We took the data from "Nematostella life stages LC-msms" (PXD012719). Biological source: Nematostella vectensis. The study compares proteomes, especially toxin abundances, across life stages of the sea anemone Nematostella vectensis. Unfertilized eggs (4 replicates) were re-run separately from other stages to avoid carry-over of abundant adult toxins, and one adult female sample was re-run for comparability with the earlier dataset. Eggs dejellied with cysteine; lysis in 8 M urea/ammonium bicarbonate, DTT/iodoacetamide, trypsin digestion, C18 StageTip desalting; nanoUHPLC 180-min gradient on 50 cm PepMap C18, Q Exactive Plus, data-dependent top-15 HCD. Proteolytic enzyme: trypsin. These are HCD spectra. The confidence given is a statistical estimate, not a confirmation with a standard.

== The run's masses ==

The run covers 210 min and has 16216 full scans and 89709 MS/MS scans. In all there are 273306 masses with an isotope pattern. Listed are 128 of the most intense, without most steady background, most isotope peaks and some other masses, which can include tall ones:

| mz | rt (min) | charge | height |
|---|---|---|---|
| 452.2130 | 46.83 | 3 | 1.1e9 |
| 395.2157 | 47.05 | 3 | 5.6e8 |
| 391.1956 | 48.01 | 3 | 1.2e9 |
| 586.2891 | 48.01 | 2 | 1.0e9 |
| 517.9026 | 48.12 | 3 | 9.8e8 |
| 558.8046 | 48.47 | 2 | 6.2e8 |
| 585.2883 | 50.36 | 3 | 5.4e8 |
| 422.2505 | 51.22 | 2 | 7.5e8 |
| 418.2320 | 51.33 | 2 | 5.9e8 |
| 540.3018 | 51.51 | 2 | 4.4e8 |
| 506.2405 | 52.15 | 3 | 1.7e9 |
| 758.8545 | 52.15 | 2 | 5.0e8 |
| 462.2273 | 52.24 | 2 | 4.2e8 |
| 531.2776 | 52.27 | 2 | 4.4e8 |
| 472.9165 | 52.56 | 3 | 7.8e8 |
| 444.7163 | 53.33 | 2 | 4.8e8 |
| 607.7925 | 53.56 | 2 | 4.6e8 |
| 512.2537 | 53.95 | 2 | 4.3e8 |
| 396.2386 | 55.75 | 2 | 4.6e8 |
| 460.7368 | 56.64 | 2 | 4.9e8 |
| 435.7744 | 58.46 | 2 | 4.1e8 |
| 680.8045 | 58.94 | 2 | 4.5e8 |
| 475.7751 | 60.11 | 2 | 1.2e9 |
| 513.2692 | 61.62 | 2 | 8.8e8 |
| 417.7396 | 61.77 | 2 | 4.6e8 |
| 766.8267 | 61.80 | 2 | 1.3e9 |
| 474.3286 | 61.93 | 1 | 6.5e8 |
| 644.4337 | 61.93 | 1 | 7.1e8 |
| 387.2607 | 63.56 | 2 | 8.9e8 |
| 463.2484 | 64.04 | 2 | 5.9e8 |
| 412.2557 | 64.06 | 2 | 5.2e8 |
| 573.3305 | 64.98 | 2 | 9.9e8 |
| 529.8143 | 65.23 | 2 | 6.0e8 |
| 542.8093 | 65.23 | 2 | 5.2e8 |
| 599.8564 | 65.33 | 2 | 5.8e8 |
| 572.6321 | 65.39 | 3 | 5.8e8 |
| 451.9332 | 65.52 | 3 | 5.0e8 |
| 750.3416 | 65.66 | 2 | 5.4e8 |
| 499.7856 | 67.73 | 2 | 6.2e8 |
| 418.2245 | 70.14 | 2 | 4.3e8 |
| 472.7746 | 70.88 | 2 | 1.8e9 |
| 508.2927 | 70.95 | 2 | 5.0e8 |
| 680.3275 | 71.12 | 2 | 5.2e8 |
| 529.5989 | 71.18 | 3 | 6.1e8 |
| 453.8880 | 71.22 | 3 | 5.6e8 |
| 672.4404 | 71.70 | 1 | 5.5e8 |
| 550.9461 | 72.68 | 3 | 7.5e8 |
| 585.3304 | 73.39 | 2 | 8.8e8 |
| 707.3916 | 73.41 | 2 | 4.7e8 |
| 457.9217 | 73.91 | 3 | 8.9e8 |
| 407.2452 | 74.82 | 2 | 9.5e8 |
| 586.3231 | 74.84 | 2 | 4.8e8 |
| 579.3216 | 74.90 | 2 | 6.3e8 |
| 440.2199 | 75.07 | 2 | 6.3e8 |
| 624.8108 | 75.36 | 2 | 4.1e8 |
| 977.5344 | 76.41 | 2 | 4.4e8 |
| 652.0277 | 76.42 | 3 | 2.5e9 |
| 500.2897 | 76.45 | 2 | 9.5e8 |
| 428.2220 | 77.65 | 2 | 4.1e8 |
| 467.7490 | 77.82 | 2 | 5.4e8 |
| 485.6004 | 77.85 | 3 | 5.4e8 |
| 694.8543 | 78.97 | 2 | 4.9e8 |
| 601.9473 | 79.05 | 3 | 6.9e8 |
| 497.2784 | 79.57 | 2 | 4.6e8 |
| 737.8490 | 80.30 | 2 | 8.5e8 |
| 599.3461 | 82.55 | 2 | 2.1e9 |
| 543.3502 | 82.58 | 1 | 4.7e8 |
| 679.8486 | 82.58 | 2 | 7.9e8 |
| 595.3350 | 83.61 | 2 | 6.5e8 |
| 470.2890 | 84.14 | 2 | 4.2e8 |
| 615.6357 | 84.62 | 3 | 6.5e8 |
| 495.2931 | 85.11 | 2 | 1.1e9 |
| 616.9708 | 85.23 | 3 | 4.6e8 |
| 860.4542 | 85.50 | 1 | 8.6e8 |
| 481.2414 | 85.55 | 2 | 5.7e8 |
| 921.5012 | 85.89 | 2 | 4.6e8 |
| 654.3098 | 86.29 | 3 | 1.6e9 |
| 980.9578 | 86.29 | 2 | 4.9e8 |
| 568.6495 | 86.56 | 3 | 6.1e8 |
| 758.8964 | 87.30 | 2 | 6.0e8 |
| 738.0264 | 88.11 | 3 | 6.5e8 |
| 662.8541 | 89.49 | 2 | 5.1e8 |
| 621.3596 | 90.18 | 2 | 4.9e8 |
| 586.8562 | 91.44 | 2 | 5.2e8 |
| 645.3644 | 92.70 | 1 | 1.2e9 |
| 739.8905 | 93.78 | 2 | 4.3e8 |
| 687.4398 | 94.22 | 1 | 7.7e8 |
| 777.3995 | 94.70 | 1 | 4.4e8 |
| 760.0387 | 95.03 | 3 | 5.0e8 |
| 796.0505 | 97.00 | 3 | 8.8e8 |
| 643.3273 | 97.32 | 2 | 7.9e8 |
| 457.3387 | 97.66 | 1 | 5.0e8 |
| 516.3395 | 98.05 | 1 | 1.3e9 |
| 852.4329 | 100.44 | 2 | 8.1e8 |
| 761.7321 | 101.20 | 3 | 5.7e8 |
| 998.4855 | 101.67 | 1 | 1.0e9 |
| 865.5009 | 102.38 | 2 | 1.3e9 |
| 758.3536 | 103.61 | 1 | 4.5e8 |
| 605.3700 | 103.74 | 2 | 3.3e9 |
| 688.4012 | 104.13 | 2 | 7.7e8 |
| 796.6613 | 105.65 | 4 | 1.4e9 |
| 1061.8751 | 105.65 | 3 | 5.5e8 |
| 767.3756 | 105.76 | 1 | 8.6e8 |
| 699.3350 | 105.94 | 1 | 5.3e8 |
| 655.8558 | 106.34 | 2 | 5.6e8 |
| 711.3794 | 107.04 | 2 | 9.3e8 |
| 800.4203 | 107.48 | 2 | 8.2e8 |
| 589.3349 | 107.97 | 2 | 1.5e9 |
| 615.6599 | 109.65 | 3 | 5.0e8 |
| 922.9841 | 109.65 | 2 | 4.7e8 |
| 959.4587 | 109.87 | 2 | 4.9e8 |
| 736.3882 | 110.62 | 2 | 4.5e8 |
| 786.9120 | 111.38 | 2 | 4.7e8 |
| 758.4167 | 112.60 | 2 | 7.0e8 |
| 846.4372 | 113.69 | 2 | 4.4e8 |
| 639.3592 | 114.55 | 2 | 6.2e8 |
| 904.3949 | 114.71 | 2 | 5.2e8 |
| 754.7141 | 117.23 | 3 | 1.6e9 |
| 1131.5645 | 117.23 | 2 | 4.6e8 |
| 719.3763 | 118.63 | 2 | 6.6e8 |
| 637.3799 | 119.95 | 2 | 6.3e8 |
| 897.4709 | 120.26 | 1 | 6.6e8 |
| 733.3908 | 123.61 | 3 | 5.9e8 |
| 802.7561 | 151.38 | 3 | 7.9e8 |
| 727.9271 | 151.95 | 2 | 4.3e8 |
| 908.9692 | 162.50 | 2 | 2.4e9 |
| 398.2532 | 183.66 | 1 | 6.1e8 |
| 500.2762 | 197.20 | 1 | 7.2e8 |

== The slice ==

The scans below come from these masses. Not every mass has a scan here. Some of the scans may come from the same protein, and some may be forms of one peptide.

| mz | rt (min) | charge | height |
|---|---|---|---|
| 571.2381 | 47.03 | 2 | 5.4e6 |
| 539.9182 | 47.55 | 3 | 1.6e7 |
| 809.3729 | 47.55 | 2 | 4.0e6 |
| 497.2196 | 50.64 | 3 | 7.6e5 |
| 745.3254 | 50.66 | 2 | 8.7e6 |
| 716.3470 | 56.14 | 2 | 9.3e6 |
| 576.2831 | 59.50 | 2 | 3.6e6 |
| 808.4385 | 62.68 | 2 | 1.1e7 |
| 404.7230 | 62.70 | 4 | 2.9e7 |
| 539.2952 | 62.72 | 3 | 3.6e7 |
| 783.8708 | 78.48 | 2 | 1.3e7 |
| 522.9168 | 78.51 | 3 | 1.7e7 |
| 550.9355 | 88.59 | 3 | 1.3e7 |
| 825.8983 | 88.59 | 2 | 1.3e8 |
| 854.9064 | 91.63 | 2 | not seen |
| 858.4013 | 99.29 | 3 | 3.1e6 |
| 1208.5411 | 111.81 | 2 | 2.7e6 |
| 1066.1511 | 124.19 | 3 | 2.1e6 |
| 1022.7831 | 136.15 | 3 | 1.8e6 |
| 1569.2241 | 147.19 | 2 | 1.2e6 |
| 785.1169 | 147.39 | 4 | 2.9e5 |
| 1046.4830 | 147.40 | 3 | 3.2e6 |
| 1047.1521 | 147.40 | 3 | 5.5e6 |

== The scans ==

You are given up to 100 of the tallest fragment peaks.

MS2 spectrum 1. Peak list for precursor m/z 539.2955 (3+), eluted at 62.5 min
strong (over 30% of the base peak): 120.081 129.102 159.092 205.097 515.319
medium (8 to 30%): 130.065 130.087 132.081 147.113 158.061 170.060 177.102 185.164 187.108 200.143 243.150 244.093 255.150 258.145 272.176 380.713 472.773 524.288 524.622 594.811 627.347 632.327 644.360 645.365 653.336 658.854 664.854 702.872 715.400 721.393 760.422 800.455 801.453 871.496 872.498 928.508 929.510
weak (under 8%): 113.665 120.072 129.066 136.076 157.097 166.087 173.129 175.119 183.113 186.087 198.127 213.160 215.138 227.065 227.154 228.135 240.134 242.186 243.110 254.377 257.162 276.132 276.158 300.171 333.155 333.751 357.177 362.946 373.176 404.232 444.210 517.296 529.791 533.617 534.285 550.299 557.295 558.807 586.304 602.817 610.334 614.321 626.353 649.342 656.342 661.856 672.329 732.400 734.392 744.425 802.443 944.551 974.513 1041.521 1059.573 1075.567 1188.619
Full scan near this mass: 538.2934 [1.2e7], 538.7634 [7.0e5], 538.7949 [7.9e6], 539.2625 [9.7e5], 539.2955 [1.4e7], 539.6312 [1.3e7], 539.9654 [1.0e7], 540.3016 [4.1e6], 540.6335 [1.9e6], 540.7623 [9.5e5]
Leading candidate: WLKEDALKDQIEK
Confidence: 99%
Close rivals: nothing close
Protein: Histidine kinase/HSP90-like ATPase domain-containing protein (NEMVEDRAFT_v1g181671, A7RT97)
Marked peaks: y1-H2O at 129.102 | y1-NH3 at 130.087 | y1 at 147.113 | imm. W at 159.092 | y2-H2O at 258.145 | a2 at 272.176 | y2 at 276.158 | b2 at 300.171 | int. DQI at 357.177 | y6²⁺ at 380.713 | int. KEDA at 444.210 | y8²⁺ at 472.773 | y4 at 517.296 | precursor-NH3³⁺ at 533.617 | b9²⁺ at 550.299 | y10-NH3²⁺ at 586.304 | y10²⁺ at 594.811 | b10²⁺ at 614.321 | y5 at 632.327 | y11²⁺ at 658.854 | b11-H2O²⁺ at 661.856 | b5 at 672.329 | y12²⁺ at 715.400 | y6 at 760.422 | y8 at 944.551 | y9 at 1059.573 | y10 at 1188.619

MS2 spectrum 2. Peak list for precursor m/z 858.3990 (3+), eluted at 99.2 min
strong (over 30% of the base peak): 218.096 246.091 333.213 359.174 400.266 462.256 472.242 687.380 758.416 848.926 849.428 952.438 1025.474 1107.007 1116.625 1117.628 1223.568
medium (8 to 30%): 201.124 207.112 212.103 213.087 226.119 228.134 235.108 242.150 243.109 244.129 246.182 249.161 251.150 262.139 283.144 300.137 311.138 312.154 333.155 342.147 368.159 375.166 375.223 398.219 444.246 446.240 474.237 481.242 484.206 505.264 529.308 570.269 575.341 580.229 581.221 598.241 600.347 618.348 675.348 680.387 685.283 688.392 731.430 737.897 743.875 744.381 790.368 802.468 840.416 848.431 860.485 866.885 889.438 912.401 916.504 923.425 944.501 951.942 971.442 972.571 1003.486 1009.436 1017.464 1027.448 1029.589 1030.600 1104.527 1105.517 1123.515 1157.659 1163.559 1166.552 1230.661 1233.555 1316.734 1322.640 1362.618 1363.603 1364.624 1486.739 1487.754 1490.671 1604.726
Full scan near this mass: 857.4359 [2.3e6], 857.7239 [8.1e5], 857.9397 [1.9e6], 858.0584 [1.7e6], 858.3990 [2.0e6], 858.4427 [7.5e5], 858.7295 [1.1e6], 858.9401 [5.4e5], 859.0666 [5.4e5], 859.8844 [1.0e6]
Leading candidate: NMLYFGIQNQEEC(cam)WASAEPKR with an M+2 precursor
Confidence: 99%
Close rivals: nothing close
Protein: Uncharacterized protein (NEMVEDRAFT_v1g208719, A7S971)
Marked peaks: a2 at 218.096 | b2 at 246.091 | b3-NH3 at 342.147 | b3 at 359.174 | int. YFG at 368.159 | y3 at 400.266 | int. FGIQ at 446.240 | int. LYFG at 481.242 | y4 at 529.308 | y5 at 600.347 | y6 at 687.380 | y7 at 758.416 | y14²⁺ at 866.885 | y15²⁺ at 923.425 | y8 at 944.501 | y16²⁺ at 951.942 | y16²⁺ iso1 at 952.438 | y17²⁺ at 1025.474 | y9 at 1104.527 | y18²⁺ at 1107.007 | y19²⁺ at 1163.559 | y10 at 1233.555 | y11 at 1362.618 | y12 at 1490.671 | y13 at 1604.726

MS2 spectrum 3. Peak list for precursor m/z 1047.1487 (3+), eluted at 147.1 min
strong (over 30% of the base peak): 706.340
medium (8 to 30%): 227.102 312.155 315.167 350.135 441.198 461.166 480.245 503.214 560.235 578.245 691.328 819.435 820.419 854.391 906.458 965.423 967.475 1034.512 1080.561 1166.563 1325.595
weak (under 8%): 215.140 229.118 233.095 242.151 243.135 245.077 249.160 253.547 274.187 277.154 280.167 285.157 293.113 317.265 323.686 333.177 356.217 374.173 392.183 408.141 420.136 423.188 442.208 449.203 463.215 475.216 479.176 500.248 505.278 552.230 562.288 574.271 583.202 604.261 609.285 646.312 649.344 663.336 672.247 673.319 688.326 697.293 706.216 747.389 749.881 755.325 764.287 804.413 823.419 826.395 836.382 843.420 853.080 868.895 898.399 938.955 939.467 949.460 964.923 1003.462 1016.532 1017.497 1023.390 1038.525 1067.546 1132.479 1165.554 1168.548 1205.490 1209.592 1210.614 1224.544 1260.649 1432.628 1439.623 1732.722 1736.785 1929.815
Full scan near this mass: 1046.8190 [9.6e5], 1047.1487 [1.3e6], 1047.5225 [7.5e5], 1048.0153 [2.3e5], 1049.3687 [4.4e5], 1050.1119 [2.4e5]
Leading candidate: EGYEVLYLIEPVDEYC(cam)MQSLPEFEGK with an M+2 precursor
Confidence: 99%
Close rivals: nothing close
Protein: Histidine kinase/HSP90-like ATPase domain-containing protein (NEMVEDRAFT_v1g181671, A7RT97)
Marked peaks: int. IE-CO at 215.140 | int. EP at 227.102 | int. EV at 229.118 | int. IE at 243.135 | int. DE at 245.077 | int. LY-CO at 249.160 | int. LY at 277.154 | int. YE at 293.113 | int. PVD at 312.155 | y3-H2O at 315.167 | y3 at 333.177 | b3 at 350.135 | int. LIE at 356.217 | int. PEF at 374.173 | int. YEV at 392.183 | int. DEY at 408.141 | int. C(cam)MQ at 420.136 | int. EPVD at 441.198 | int. GYEV at 449.203 | b4-H2O at 461.166 | y4-NH3 at 463.215 | b4 at 479.176 | y4 at 480.245 | int. PEFE at 503.214 | b5-H2O at 560.235 | y10-H2O²⁺ at 574.271 | b5 at 578.245 | int. YC(cam)MQ at 583.202 | int. PVDEY at 604.261 | y5 at 609.285 | a6 at 663.336 | b6-H2O at 673.319 | y6-H2O at 688.326 | b6 at 691.328 | y6 at 706.340 | int. PVDEYC(cam) at 764.287 | a7 at 826.395 | b7-H2O at 836.382 | b7 at 854.391 | y8 at 906.458 | b8-H2O at 949.460 | y16²⁺ at 964.923 | y16²⁺ iso1 at 965.423 | b8 at 967.475 | y25³⁺ at 1003.462 | y9-NH3 at 1017.497 | y9 at 1034.512 | b9 at 1080.561 | y10 at 1165.554 | y10 iso1 at 1166.563 | b10 at 1209.592 | y11 at 1325.595 | y14 at 1732.722

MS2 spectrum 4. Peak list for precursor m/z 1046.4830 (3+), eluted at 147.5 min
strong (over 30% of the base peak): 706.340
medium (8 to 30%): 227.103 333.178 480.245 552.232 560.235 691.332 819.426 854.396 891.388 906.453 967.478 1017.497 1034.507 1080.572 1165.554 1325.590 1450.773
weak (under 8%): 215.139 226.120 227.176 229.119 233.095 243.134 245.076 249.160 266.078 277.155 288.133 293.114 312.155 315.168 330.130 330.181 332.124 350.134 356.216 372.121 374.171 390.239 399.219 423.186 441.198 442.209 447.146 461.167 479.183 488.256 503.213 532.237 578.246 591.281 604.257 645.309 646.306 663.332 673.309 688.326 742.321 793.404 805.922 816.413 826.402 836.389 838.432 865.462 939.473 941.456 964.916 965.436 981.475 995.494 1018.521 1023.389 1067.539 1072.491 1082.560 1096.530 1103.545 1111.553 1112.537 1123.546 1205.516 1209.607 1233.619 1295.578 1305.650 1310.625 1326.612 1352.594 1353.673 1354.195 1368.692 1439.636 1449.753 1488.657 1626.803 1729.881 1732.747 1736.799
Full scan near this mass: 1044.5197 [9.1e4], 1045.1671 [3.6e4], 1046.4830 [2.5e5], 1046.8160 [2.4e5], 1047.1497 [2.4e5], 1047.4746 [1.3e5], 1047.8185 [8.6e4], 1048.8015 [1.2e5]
Leading candidate: EGYEVLYLIEPVDEYC(cam)MQSLPEFEGK
Confidence: 99%
Close rivals: nothing close
Protein: Histidine kinase/HSP90-like ATPase domain-containing protein (NEMVEDRAFT_v1g181671, A7RT97)
Marked peaks: int. IE-CO at 215.139 | int. EP at 227.103 | int. LI at 227.176 | int. EV at 229.119 | int. IE at 243.134 | int. DE at 245.076 | int. LY-CO at 249.160 | int. LY at 277.155 | int. YE at 293.114 | int. PVD at 312.155 | y3-H2O at 315.168 | b3-H2O at 332.124 | y3 at 333.178 | b3 at 350.134 | int. LIE at 356.216 | int. PEF at 374.171 | int. LYL at 390.239 | int. EPVD at 441.198 | b4-H2O at 461.167 | b4 at 479.183 | y4 at 480.245 | int. PEFE at 503.213 | b5-H2O at 560.235 | b5 at 578.246 | y5-H2O at 591.281 | a6 at 663.332 | y6-H2O at 688.326 | b6 at 691.332 | y6 at 706.340 | y7 at 819.426 | a7 at 826.402 | b7-H2O at 836.389 | b7 at 854.396 | y8 at 906.453 | y16²⁺ at 964.916 | b8 at 967.478 | y9-NH3 at 1017.497 | y9 at 1034.507 | b9 at 1080.572 | y10 at 1165.554 | b10 at 1209.607 | y11 at 1325.590 | y12 at 1488.657

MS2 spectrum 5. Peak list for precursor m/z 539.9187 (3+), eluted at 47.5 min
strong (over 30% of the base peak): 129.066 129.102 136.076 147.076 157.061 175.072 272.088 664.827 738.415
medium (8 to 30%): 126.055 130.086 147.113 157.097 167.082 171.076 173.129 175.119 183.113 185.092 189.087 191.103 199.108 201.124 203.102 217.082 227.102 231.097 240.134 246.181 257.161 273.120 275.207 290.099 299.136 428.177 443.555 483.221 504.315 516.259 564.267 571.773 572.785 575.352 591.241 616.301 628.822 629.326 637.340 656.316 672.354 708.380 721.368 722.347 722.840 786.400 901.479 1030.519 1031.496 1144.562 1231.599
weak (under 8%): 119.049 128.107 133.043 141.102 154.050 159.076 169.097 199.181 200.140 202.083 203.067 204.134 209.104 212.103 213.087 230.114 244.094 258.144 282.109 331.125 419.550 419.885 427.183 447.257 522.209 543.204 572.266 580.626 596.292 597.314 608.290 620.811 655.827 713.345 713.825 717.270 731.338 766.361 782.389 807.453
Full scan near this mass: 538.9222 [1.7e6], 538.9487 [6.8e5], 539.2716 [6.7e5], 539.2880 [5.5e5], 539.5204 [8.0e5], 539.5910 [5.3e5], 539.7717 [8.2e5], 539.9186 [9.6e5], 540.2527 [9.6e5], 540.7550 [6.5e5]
Leading candidate: SSDPSNEYYATQKK
Confidence: 99%
Close rivals: nothing close
Protein: Histidine kinase/HSP90-like ATPase domain-containing protein (NEMVEDRAFT_v1g181671, A7RT97)
Marked peaks: y1-H2O at 129.102 | y1-NH3 at 130.086 | imm. Y at 136.076 | a2 at 147.076 | y1 at 147.113 | b2-H2O at 157.061 | int. PS-CO at 157.097 | int. PS-H2O at 167.082 | b2 at 175.072 | int. PS at 185.092 | int. SN at 202.083 | int. SD at 203.067 | int. TQ-H2O at 212.103 | int. DP at 213.087 | int. TQ at 230.114 | int. NE at 244.094 | int. QK at 257.161 | b3-H2O at 272.088 | y2 at 275.207 | b3 at 290.099 | int. PSN at 299.136 | int. SNE at 331.125 | int. PSNE at 428.177 | y11³⁺ at 443.555 | y4 at 504.315 | y9-NH3²⁺ at 564.267 | y9²⁺ at 572.785 | y5 at 575.352 | int. PSNEY at 591.241 | y10²⁺ at 616.301 | y11-H2O²⁺ at 655.827 | y11-NH3²⁺ at 656.316 | y11²⁺ at 664.827 | y12-NH3²⁺ at 713.825 | b7 at 717.270 | y12²⁺ at 722.347 | y6 at 738.415 | y7 at 901.479 | y8 at 1030.519 | y9 at 1144.562 | y10 at 1231.599

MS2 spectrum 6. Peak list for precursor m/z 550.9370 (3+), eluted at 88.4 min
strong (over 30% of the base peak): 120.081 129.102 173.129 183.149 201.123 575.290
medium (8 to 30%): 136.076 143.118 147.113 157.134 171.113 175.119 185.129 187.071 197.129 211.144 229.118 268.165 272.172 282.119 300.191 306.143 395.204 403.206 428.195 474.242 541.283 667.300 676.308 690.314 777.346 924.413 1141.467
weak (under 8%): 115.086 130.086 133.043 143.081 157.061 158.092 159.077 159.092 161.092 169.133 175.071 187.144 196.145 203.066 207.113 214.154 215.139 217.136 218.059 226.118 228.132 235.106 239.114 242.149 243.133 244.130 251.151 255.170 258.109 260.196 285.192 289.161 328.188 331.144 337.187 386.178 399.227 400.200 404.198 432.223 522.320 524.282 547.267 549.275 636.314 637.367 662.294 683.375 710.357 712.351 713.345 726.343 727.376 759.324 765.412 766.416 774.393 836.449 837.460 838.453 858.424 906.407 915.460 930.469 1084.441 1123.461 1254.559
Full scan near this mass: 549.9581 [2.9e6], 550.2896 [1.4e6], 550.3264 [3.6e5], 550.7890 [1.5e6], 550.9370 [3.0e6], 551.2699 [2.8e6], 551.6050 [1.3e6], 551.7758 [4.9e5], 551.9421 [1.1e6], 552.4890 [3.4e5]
Leading candidate: SIVPLGC(cam)FSDTANNR
Confidence: 99%
Close rivals: nothing close
Protein: Uncharacterized protein (NEMVEDRAFT_v1g208719, A7S971)
Marked peaks: imm. F at 120.081 | imm. C(cam) at 133.043 | int. LG-CO at 143.118 | y1-NH3 at 158.092 | int. VP-CO at 169.133 | int. LG at 171.113 | a2 at 173.129 | int. SD-CO at 175.071 | y1 at 175.119 | int. PL-CO at 183.149 | int. VP at 197.129 | b2 at 201.123 | int. SD at 203.066 | int. FS-CO at 207.113 | int. PL at 211.144 | int. GC(cam) at 218.059 | int. FS at 235.106 | int. PLG at 268.165 | y2 at 289.161 | b3 at 300.191 | int. LGC(cam) at 331.144 | y3-NH3 at 386.178 | y3 at 403.206 | int. PLGC(cam) at 428.195 | y4 at 474.242 | y5 at 575.290 | int. PLGC(cam)FS at 662.294 | y12-H2O²⁺ at 667.300 | y12²⁺ at 676.308 | y6 at 690.314 | b7 at 727.376 | y7 at 777.346 | y8-H2O at 906.407 | y8 at 924.413 | y9 at 1084.441 | y10-H2O at 1123.461 | y10 at 1141.467 | y11 at 1254.559

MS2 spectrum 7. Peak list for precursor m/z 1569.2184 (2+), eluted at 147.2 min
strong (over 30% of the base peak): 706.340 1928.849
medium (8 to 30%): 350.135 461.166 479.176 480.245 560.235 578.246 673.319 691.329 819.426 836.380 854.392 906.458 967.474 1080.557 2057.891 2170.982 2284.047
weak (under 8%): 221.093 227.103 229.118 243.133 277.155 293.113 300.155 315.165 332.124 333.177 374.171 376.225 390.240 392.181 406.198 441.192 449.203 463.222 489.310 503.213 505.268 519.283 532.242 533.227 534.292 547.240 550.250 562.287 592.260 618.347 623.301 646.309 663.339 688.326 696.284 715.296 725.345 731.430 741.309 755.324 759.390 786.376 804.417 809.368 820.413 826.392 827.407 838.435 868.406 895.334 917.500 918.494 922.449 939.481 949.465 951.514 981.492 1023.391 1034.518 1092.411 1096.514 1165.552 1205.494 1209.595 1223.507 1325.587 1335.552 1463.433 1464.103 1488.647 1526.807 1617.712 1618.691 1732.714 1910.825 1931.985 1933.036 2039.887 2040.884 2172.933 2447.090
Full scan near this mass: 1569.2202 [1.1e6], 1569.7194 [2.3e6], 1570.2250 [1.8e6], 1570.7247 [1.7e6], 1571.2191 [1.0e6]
The same neutral mass as scan 4, at another charge and at about the same time. Recurring here: that scan's y4, y6, y7, y8, y9, y10, y11 and y12.
Leading candidate: EGYEVLYLIEPVDEYC(cam)MQSLPEFEGK
Confidence: 99%
Close rivals: nothing close
Protein: Histidine kinase/HSP90-like ATPase domain-containing protein (NEMVEDRAFT_v1g181671, A7RT97)
Marked peaks: int. GY at 221.093 | int. EP at 227.103 | int. EV at 229.118 | int. IE at 243.133 | int. LY at 277.155 | int. YE at 293.113 | y3-H2O at 315.165 | b3-H2O at 332.124 | y3 at 333.177 | b3 at 350.135 | int. PEF at 374.171 | int. VLY at 376.225 | int. LYL at 390.240 | int. YEV at 392.181 | int. GYEV at 449.203 | b4-H2O at 461.166 | y4-NH3 at 463.222 | b4 at 479.176 | y4 at 480.245 | int. VLYL at 489.310 | int. PEFE at 503.213 | int. YEVL at 505.268 | int. YLIE at 519.283 | a5 at 550.250 | b5-H2O at 560.235 | b5 at 578.246 | y5-NH3 at 592.260 | a6 at 663.339 | b6-H2O at 673.319 | y6-H2O at 688.326 | b6 at 691.329 | y6 at 706.340 | y7 at 819.426 | b7-H2O at 836.380 | b7 at 854.392 | y8 at 906.458 | a8 at 939.481 | b8-H2O at 949.465 | b8 at 967.474 | y9 at 1034.518 | b9 at 1080.557 | y10 at 1165.552 | b10 at 1209.595 | y11 at 1325.587 | y12 at 1488.647 | y13 at 1617.712 | y14 at 1732.714 | y16-H2O at 1910.825 | y16 at 1928.849 | y17-H2O at 2039.887 | y17-NH3 at 2040.884 | y17 at 2057.891 | y18 at 2170.982 | y19 at 2284.047 | y20 at 2447.090

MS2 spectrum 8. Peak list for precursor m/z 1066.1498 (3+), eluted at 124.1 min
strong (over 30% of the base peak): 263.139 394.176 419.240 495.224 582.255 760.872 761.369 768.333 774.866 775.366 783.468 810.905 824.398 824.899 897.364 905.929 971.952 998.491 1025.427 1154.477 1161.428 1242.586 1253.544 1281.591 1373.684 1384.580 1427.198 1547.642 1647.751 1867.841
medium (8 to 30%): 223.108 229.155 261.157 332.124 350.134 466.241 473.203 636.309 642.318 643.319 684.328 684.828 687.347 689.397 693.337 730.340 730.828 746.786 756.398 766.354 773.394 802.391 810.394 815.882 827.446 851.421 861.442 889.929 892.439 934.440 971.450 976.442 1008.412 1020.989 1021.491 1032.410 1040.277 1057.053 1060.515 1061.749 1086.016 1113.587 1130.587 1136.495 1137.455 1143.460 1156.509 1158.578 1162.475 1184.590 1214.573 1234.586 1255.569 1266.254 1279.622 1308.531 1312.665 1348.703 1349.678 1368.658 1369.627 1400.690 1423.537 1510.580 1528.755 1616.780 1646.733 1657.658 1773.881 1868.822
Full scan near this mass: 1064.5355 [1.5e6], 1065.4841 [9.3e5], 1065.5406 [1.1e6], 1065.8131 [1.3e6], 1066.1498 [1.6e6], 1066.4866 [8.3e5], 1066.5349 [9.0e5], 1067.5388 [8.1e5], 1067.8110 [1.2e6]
Leading candidate: KYNLGIGDHWSNYVYMVEQEWSTC(cam)SK with an M+2 precursor
Confidence: 99%
Close rivals: nothing close
Protein: Uncharacterized protein (NEMVEDRAFT_v1g208719, A7S971)
Marked peaks: y3 at 394.176 | y4 at 495.224 | y5 at 582.255 | b11²⁺ at 636.309 | b12-H2O²⁺ at 684.328 | b12-NH3²⁺ at 684.828 | b6 at 689.397 | b12²⁺ at 693.337 | b13-NH3²⁺ at 766.354 | y6 at 768.333 | b13²⁺ at 774.866 | b13²⁺ iso1 at 775.366 | b14-NH3²⁺ at 815.882 | b14²⁺ at 824.398 | b14²⁺ iso1 at 824.899 | b8 at 861.442 | y7 at 897.364 | b15²⁺ at 905.929 | b16²⁺ at 971.450 | b16²⁺ iso1 at 971.952 | b9 at 998.491 | y8-NH3 at 1008.412 | b17²⁺ at 1020.989 | b17²⁺ iso1 at 1021.491 | y8 at 1025.427 | y9-NH3 at 1137.455 | y9 at 1154.477 | b10 at 1184.590 | y10 at 1253.544 | y11 at 1384.580 | y12 at 1547.642 | y13 at 1646.733

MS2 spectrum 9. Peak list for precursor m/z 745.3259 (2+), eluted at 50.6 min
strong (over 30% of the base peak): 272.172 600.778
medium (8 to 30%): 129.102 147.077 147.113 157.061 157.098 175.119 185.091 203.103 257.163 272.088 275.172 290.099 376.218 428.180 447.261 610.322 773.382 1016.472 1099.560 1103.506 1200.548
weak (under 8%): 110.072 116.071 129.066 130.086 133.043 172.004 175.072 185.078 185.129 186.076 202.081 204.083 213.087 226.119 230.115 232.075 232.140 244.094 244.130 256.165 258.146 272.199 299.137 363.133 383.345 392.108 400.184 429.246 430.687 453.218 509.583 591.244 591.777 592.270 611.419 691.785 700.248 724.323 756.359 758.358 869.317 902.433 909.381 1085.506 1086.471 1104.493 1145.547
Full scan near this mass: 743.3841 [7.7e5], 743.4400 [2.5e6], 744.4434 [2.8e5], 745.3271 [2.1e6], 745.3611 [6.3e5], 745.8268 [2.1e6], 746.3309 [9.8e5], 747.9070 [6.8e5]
Compared with scan 5, this peptide measures about 128.10 Da lighter. Shared peaks include that scan's b2, b3 and y1. Shifted by that mass: that scan's y4 to 376.218 (y3 here), y5 to 447.261 (y4 here), y6 to 610.322 (y5 here), y7 to 773.382 (y6 here), y8 to 902.433 (y7 here).
Leading candidate: SSDPSNEYYATQK
Confidence: 99%
Close rivals: nothing close
Protein: Histidine kinase/HSP90-like ATPase domain-containing protein (NEMVEDRAFT_v1g181671, A7RT97)
Marked peaks: y1-H2O at 129.102 | y1-NH3 at 130.086 | a2 at 147.077 | y1 at 147.113 | b2-H2O at 157.061 | int. PS-CO at 157.098 | b2 at 175.072 | int. PS at 185.091 | int. SN at 202.081 | int. DP at 213.087 | int. TQ at 230.115 | int. NE at 244.094 | y2-H2O at 257.163 | y2-NH3 at 258.146 | b3-H2O at 272.088 | y2 at 275.172 | b3 at 290.099 | int. PSN at 299.137 | y3 at 376.218 | int. PSNE at 428.180 | y4-H2O at 429.246 | y4 at 447.261 | int. PSNEY at 591.244 | y10-H2O²⁺ at 591.777 | y10-NH3²⁺ at 592.270 | y10²⁺ at 600.778 | y5 at 610.322 | b7-NH3 at 700.248 | y6-NH3 at 756.359 | y6 at 773.382 | y7 at 902.433 | y8 at 1016.472 | y9-H2O at 1085.506 | y9-NH3 at 1086.471 | y9 at 1103.506 | y10 at 1200.548

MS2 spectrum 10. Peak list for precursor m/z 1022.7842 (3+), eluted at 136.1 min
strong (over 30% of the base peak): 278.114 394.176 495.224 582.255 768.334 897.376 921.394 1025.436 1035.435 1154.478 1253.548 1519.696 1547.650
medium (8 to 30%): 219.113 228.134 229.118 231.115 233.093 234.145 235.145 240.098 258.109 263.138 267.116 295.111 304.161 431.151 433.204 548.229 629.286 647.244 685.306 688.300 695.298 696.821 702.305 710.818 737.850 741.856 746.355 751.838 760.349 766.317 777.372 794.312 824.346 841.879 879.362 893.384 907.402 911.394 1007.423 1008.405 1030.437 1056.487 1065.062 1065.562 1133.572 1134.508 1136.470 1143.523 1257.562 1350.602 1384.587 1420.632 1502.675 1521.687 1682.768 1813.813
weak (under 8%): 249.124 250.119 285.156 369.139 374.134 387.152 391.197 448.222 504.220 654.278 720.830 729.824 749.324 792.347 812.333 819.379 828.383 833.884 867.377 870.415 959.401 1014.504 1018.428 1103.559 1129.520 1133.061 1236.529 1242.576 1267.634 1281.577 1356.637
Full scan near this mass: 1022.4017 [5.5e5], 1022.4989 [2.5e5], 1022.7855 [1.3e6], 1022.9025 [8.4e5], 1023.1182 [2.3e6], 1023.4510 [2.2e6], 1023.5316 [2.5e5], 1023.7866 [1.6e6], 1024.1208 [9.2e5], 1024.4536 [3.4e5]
Leading candidate: YNLGIGDHWSNYVYMVEQEWSTC(cam)SK
Confidence: 99%
Close rivals: nothing close
Protein: Uncharacterized protein (NEMVEDRAFT_v1g208719, A7S971)
Marked peaks: int. NL at 228.134 | int. VE at 229.118 | int. MV at 231.115 | y2 at 234.145 | int. YV-CO at 235.145 | int. EQ-H2O at 240.098 | a2 at 250.119 | int. EQ at 258.109 | int. YV at 263.138 | int. YM-CO at 267.116 | b2 at 278.114 | int. NLG at 285.156 | int. YM at 295.111 | int. EQE-H2O at 369.139 | int. EQE at 387.152 | b3 at 391.197 | y3 at 394.176 | b4 at 448.222 | y4 at 495.224 | y8-H2O²⁺ at 504.220 | y5 at 582.255 | b11²⁺ at 629.286 | b12-NH3²⁺ at 702.305 | b12²⁺ at 710.818 | b13-NH3²⁺ at 751.838 | b13²⁺ at 760.349 | y6 at 768.334 | b14²⁺ at 841.879 | b8 at 870.415 | y7-H2O at 879.362 | y7 at 897.376 | b15²⁺ at 907.402 | y8-H2O at 1007.423 | y8-NH3 at 1008.405 | y8 at 1025.436 | b9 at 1056.487 | y9-H2O at 1136.470 | b10 at 1143.523 | y9 at 1154.478 | y10-NH3 at 1236.529 | y10 at 1253.548 | b11 at 1257.562 | y11 at 1384.587 | b12 at 1420.632 | b13-NH3 at 1502.675 | b13 at 1519.696 | y12 at 1547.650 | b14 at 1682.768 | b15 at 1813.813

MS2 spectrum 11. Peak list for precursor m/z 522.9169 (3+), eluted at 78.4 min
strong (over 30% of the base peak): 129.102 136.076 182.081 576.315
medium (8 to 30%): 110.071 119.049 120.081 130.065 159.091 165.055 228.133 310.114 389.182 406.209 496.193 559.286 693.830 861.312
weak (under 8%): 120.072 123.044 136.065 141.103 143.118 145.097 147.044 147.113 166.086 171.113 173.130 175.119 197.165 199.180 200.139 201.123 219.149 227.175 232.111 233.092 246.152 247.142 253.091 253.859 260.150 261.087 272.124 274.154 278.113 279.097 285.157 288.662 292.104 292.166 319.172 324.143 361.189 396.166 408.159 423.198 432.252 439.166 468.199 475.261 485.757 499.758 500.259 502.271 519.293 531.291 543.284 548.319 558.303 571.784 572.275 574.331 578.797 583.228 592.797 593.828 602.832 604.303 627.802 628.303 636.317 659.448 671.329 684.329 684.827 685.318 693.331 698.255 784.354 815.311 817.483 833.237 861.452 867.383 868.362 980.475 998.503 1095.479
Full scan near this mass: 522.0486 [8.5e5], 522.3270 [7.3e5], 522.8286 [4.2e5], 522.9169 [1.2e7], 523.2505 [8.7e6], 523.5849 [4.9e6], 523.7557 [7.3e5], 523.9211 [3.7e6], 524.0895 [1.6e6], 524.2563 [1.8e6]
Leading candidate: KYNLGIGDHWSNY
Confidence: 99%
Close rivals: nothing close
Protein: Uncharacterized protein (NEMVEDRAFT_v1g208719, A7S971)
Marked peaks: imm. H at 110.071 | imm. Y at 136.076 | int. LG-CO at 143.118 | imm. W at 159.091 | int. LG at 171.113 | y1 at 182.081 | int. NL-CO at 200.139 | int. NL at 228.133 | int. DH at 253.091 | b4²⁺ at 260.150 | b2-H2O at 274.154 | y2-H2O at 278.113 | y2-NH3 at 279.097 | int. NLG at 285.157 | b5²⁺ at 288.662 | b2 at 292.166 | int. GDH at 310.114 | int. HW at 324.143 | b3-NH3 at 389.182 | b3 at 406.209 | int. IGDH at 423.198 | int. GDHW at 496.193 | b9²⁺ at 499.758 | b4-NH3 at 502.271 | b4 at 519.293 | a5 at 548.319 | b5-H2O at 558.303 | b5-NH3 at 559.286 | b5 at 576.315 | b10²⁺ at 592.797 | b11-NH3²⁺ at 627.802 | b11-NH3²⁺ iso1 at 628.303 | b11²⁺ at 636.317 | b12-H2O²⁺ at 684.329 | b12-NH3²⁺ at 684.827 | b12²⁺ at 693.331 | b12²⁺ iso1 at 693.830 | y7-NH3 at 861.312 | b8 at 861.452 | b9 at 998.503

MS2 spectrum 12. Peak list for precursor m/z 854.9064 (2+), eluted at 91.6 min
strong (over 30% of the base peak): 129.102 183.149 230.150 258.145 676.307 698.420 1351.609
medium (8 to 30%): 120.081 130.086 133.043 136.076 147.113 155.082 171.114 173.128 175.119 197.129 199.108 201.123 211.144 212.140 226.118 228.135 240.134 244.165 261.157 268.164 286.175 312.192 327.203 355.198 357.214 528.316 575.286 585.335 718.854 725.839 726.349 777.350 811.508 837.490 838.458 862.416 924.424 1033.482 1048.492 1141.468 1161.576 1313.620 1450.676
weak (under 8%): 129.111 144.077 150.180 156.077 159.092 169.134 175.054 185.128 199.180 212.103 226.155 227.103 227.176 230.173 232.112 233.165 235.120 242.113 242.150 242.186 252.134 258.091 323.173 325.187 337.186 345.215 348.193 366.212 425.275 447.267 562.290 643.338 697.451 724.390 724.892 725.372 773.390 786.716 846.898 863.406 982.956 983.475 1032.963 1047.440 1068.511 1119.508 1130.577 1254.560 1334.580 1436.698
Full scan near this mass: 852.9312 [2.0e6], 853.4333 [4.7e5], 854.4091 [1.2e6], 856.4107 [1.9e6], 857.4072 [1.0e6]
Leading candidate: GSIVPLGC(cam)FSDTANNR with an M+1 precursor
Confidence: 99%
Close rivals: nothing close
Protein: Uncharacterized protein (NEMVEDRAFT_v1g208719, A7S971)
Marked peaks: imm. F at 120.081 | imm. C(cam) at 133.043 | y1 at 175.119 | a3 at 230.150 | b3-H2O at 240.134 | b3 at 258.145 | int. PLG at 268.164 | b4 at 357.214 | y5 at 575.286 | y12²⁺ at 676.307 | y13²⁺ at 725.839 | y7 at 777.350 | y8 at 924.424 | y10 at 1141.468 | y11 at 1254.560 | y12-NH3 at 1334.580 | y12 at 1351.609 | y13 at 1450.676

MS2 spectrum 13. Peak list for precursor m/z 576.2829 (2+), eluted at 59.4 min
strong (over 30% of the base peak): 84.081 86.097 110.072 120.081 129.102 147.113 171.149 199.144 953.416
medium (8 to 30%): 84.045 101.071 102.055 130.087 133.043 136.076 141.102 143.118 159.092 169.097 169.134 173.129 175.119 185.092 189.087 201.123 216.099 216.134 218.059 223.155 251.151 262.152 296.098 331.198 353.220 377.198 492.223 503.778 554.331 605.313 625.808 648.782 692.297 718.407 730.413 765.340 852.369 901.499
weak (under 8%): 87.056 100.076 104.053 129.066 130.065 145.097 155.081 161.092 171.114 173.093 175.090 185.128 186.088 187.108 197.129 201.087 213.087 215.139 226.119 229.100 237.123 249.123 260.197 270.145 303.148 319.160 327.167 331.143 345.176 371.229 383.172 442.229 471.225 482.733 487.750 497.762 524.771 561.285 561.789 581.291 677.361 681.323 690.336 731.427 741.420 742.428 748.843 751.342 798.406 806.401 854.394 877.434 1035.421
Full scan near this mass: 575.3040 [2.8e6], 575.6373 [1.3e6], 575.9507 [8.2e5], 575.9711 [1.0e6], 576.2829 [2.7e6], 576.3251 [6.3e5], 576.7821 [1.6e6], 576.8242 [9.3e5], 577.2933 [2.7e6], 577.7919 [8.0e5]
Leading candidate: VVTSC(cam)LDMAR
Confidence: 99%
Close rivals: nothing close
Protein: Uncharacterized protein (NEMVEDRAFT_v1g208719, A7S971)
Marked peaks: imm. L/I at 86.097 | imm. M at 104.053 | imm. C(cam) at 133.043 | a2 at 171.149 | y1 at 175.119 | b2 at 199.144 | y3 at 377.198 | y6²⁺ at 383.172 | y4 at 492.223 | y5 at 605.313 | y6 at 765.340 | y7 at 852.369 | y8 at 953.416

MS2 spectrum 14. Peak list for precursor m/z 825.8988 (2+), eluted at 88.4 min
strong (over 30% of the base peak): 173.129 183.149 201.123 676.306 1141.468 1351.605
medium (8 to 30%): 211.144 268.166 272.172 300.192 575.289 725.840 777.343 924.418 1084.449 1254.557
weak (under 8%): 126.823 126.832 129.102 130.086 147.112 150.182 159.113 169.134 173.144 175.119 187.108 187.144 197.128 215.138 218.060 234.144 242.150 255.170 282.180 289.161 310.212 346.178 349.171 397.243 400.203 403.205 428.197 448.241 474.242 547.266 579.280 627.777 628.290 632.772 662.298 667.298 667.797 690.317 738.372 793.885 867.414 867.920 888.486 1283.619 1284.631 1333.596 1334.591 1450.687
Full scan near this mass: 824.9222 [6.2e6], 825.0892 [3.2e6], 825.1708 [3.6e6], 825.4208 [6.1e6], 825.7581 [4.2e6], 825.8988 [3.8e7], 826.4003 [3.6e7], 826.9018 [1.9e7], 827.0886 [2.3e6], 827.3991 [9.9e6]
Same neutral mass as scan 6, at another charge and at about the same time. Shared peaks include scan 6's y5, y6, y7, y8, y9, y10, y11 and y12²⁺.
Leading candidate: SIVPLGC(cam)FSDTANNR
Confidence: 99%
Close rivals: nothing close
Protein: Uncharacterized protein (NEMVEDRAFT_v1g208719, A7S971)
Marked peaks: int. VP-CO at 169.134 | a2 at 173.129 | y1 at 175.119 | int. PL-CO at 183.149 | int. VP at 197.128 | b2 at 201.123 | int. PL at 211.144 | int. GC(cam) at 218.060 | int. PLG at 268.166 | b3-H2O at 282.180 | y2 at 289.161 | b3 at 300.192 | int. IVP at 310.212 | b4 at 397.243 | y3 at 403.205 | int. PLGC(cam) at 428.197 | y4 at 474.242 | y5 at 575.289 | y11²⁺ at 627.777 | int. PLGC(cam)FS at 662.298 | y12-H2O²⁺ at 667.298 | y12-NH3²⁺ at 667.797 | y12²⁺ at 676.306 | y6 at 690.317 | y13²⁺ at 725.840 | y7 at 777.343 | y8 at 924.418 | y9 at 1084.449 | y10 at 1141.468 | y11 at 1254.557 | y12-H2O at 1333.596 | y12-NH3 at 1334.591 | y12 at 1351.605

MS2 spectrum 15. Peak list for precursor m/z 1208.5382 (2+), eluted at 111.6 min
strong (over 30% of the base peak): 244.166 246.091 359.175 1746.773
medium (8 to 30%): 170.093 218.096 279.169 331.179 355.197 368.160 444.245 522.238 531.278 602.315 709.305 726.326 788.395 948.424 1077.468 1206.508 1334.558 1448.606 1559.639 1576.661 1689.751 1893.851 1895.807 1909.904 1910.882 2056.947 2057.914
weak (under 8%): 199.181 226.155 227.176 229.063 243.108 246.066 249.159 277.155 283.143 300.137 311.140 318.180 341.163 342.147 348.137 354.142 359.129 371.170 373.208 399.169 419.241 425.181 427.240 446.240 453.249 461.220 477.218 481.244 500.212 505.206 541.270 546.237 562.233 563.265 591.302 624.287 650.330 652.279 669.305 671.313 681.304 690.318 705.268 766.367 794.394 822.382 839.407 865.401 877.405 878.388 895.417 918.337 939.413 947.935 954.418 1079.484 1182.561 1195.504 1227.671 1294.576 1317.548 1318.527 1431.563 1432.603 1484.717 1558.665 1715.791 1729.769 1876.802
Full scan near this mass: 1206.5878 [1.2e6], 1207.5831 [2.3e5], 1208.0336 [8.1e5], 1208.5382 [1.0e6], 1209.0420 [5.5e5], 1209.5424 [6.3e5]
Leading candidate: NMLYFGIQNQEEC(cam)WASAEPK with an M+1 precursor
Confidence: 99%
Close rivals: nothing close
Protein: Uncharacterized protein (NEMVEDRAFT_v1g208719, A7S971)
Marked peaks: a2 at 218.096 | y2-H2O at 226.155 | b2-NH3 at 229.063 | int. QN at 243.108 | y2 at 244.166 | b2 at 246.091 | int. LY-CO at 249.159 | int. LY at 277.155 | int. YF-CO at 283.143 | int. YF at 311.140 | int. FGI at 318.180 | a3 at 331.179 | b3-H2O at 341.163 | b3-NH3 at 342.147 | y3-H2O at 355.197 | b3 at 359.175 | int. YFG at 368.160 | int. QNQ at 371.170 | y3 at 373.208 | y4 at 444.245 | int. FGIQ at 446.240 | int. LYFG at 481.244 | int. QNQE at 500.212 | b4-NH3 at 505.206 | b4 at 522.238 | y5 at 531.278 | y6 at 602.315 | b5-NH3 at 652.279 | b5 at 669.305 | b6-NH3 at 709.305 | b6 at 726.326 | y7 at 788.395 | b7-NH3 at 822.382 | b7 at 839.407 | y8 at 948.424 | y9 at 1077.468 | y10 at 1206.508 | y11-NH3 at 1317.548 | y11 at 1334.558 | y12 at 1448.606 | y13-H2O at 1558.665 | y13-NH3 at 1559.639 | y13 at 1576.661 | y14 at 1689.751 | y15 at 1746.773 | y16-NH3 at 1876.802 | y16 at 1893.851

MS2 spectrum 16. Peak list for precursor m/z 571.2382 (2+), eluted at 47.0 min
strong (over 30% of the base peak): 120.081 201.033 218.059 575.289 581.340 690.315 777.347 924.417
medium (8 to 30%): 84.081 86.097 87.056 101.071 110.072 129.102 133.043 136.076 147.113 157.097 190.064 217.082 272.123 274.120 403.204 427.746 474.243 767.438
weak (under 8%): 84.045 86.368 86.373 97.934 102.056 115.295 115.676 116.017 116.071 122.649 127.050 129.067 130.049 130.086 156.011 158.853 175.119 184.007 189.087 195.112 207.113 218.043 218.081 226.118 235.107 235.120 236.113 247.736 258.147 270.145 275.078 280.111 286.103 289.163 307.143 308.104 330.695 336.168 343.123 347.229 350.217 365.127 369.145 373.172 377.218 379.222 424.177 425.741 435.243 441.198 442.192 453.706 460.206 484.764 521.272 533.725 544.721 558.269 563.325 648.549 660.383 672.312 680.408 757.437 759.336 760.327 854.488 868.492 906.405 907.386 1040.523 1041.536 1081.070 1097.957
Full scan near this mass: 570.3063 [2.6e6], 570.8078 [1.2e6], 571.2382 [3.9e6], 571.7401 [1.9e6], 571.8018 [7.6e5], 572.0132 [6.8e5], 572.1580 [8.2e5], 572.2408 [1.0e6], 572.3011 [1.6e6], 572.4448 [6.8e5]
Relative to scan 14, the neutral mass is about 509.32 Da lighter. Recurring here: scan 14's y1, y2, y3, y4, y5, y6, y7 and y8.
Leading candidate: GC(cam)FSDTANNR
Confidence: 99%
Close rivals: nothing close
Protein: Uncharacterized protein (NEMVEDRAFT_v1g208719, A7S971)
Marked peaks: imm. N at 87.056 | imm. F at 120.081 | imm. C(cam) at 133.043 | y1 at 175.119 | int. DT-CO at 189.087 | a2 at 190.064 | int. FS-CO at 207.113 | int. DT at 217.082 | b2 at 218.059 | int. FS at 235.107 | int. C(cam)F-CO at 280.111 | y2 at 289.163 | int. C(cam)F at 308.104 | b3 at 365.127 | y3 at 403.204 | y8-H2O²⁺ at 453.706 | y4 at 474.243 | y9-H2O²⁺ at 533.725 | y5 at 575.289 | y6-H2O at 672.312 | y6 at 690.315 | y7-H2O at 759.336 | y7-NH3 at 760.327 | y7 at 777.347 | y8-H2O at 906.405 | y8-NH3 at 907.386 | y8 at 924.417

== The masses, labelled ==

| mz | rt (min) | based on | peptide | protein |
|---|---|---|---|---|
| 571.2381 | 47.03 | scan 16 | GC(cam)FSDTANNR | Uncharacterized protein (A7S971) |
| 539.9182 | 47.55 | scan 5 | SSDPSNEYYATQKK | Histidine kinase/HSP90-like ATPase domain-containing protein (A7RT97) |
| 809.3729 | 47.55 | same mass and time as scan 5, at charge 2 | SSDPSNEYYATQKK | Histidine kinase/HSP90-like ATPase domain-containing protein (A7RT97) |
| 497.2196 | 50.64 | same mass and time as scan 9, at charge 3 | SSDPSNEYYATQK | Histidine kinase/HSP90-like ATPase domain-containing protein (A7RT97) |
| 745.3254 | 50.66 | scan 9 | SSDPSNEYYATQK | Histidine kinase/HSP90-like ATPase domain-containing protein (A7RT97) |
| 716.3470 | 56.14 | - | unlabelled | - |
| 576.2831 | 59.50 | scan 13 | VVTSC(cam)LDMAR | Uncharacterized protein (A7S971) |
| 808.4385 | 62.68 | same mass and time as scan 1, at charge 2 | WLKEDALKDQIEK | Histidine kinase/HSP90-like ATPase domain-containing protein (A7RT97) |
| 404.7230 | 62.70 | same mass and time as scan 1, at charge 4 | WLKEDALKDQIEK | Histidine kinase/HSP90-like ATPase domain-containing protein (A7RT97) |
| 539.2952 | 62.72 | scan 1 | WLKEDALKDQIEK | Histidine kinase/HSP90-like ATPase domain-containing protein (A7RT97) |
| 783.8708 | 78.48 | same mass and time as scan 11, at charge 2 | KYNLGIGDHWSNY | Uncharacterized protein (A7S971) |
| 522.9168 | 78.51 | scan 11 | KYNLGIGDHWSNY | Uncharacterized protein (A7S971) |
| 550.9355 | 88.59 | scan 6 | SIVPLGC(cam)FSDTANNR | Uncharacterized protein (A7S971) |
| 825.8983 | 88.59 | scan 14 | SIVPLGC(cam)FSDTANNR | Uncharacterized protein (A7S971) |
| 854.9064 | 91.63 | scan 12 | GSIVPLGC(cam)FSDTANNR with an M+1 precursor | Uncharacterized protein (A7S971) |
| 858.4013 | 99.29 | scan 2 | NMLYFGIQNQEEC(cam)WASAEPKR with an M+2 precursor | Uncharacterized protein (A7S971) |
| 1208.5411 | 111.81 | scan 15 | NMLYFGIQNQEEC(cam)WASAEPK with an M+1 precursor | Uncharacterized protein (A7S971) |
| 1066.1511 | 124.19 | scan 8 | KYNLGIGDHWSNYVYMVEQEWSTC(cam)SK with an M+2 precursor | Uncharacterized protein (A7S971) |
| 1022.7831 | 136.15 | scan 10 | YNLGIGDHWSNYVYMVEQEWSTC(cam)SK | Uncharacterized protein (A7S971) |
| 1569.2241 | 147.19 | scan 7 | EGYEVLYLIEPVDEYC(cam)MQSLPEFEGK | Histidine kinase/HSP90-like ATPase domain-containing protein (A7RT97) |
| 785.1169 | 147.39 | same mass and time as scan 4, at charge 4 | EGYEVLYLIEPVDEYC(cam)MQSLPEFEGK | Histidine kinase/HSP90-like ATPase domain-containing protein (A7RT97) |
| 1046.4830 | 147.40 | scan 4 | EGYEVLYLIEPVDEYC(cam)MQSLPEFEGK | Histidine kinase/HSP90-like ATPase domain-containing protein (A7RT97) |
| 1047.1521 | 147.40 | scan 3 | EGYEVLYLIEPVDEYC(cam)MQSLPEFEGK with an M+2 precursor | Histidine kinase/HSP90-like ATPase domain-containing protein (A7RT97) |

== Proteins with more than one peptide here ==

- Scans 1, 3, 4, 5, 7 and 9: 4 peptides of Histidine kinase/HSP90-like ATPase domain-containing protein (NEMVEDRAFT_v1g181671, A7RT97). These scans cover residues 577-602, 638-650 and 687-700 of its 847 residues.
- Scans 2, 6, 8, 10, 11, 12, 13, 14, 15 and 16: 9 peptides of Uncharacterized protein (NEMVEDRAFT_v1g208719, A7S971). These scans cover residues 18-33, 53-62, 65-85 and 101-126 of its 393 residues.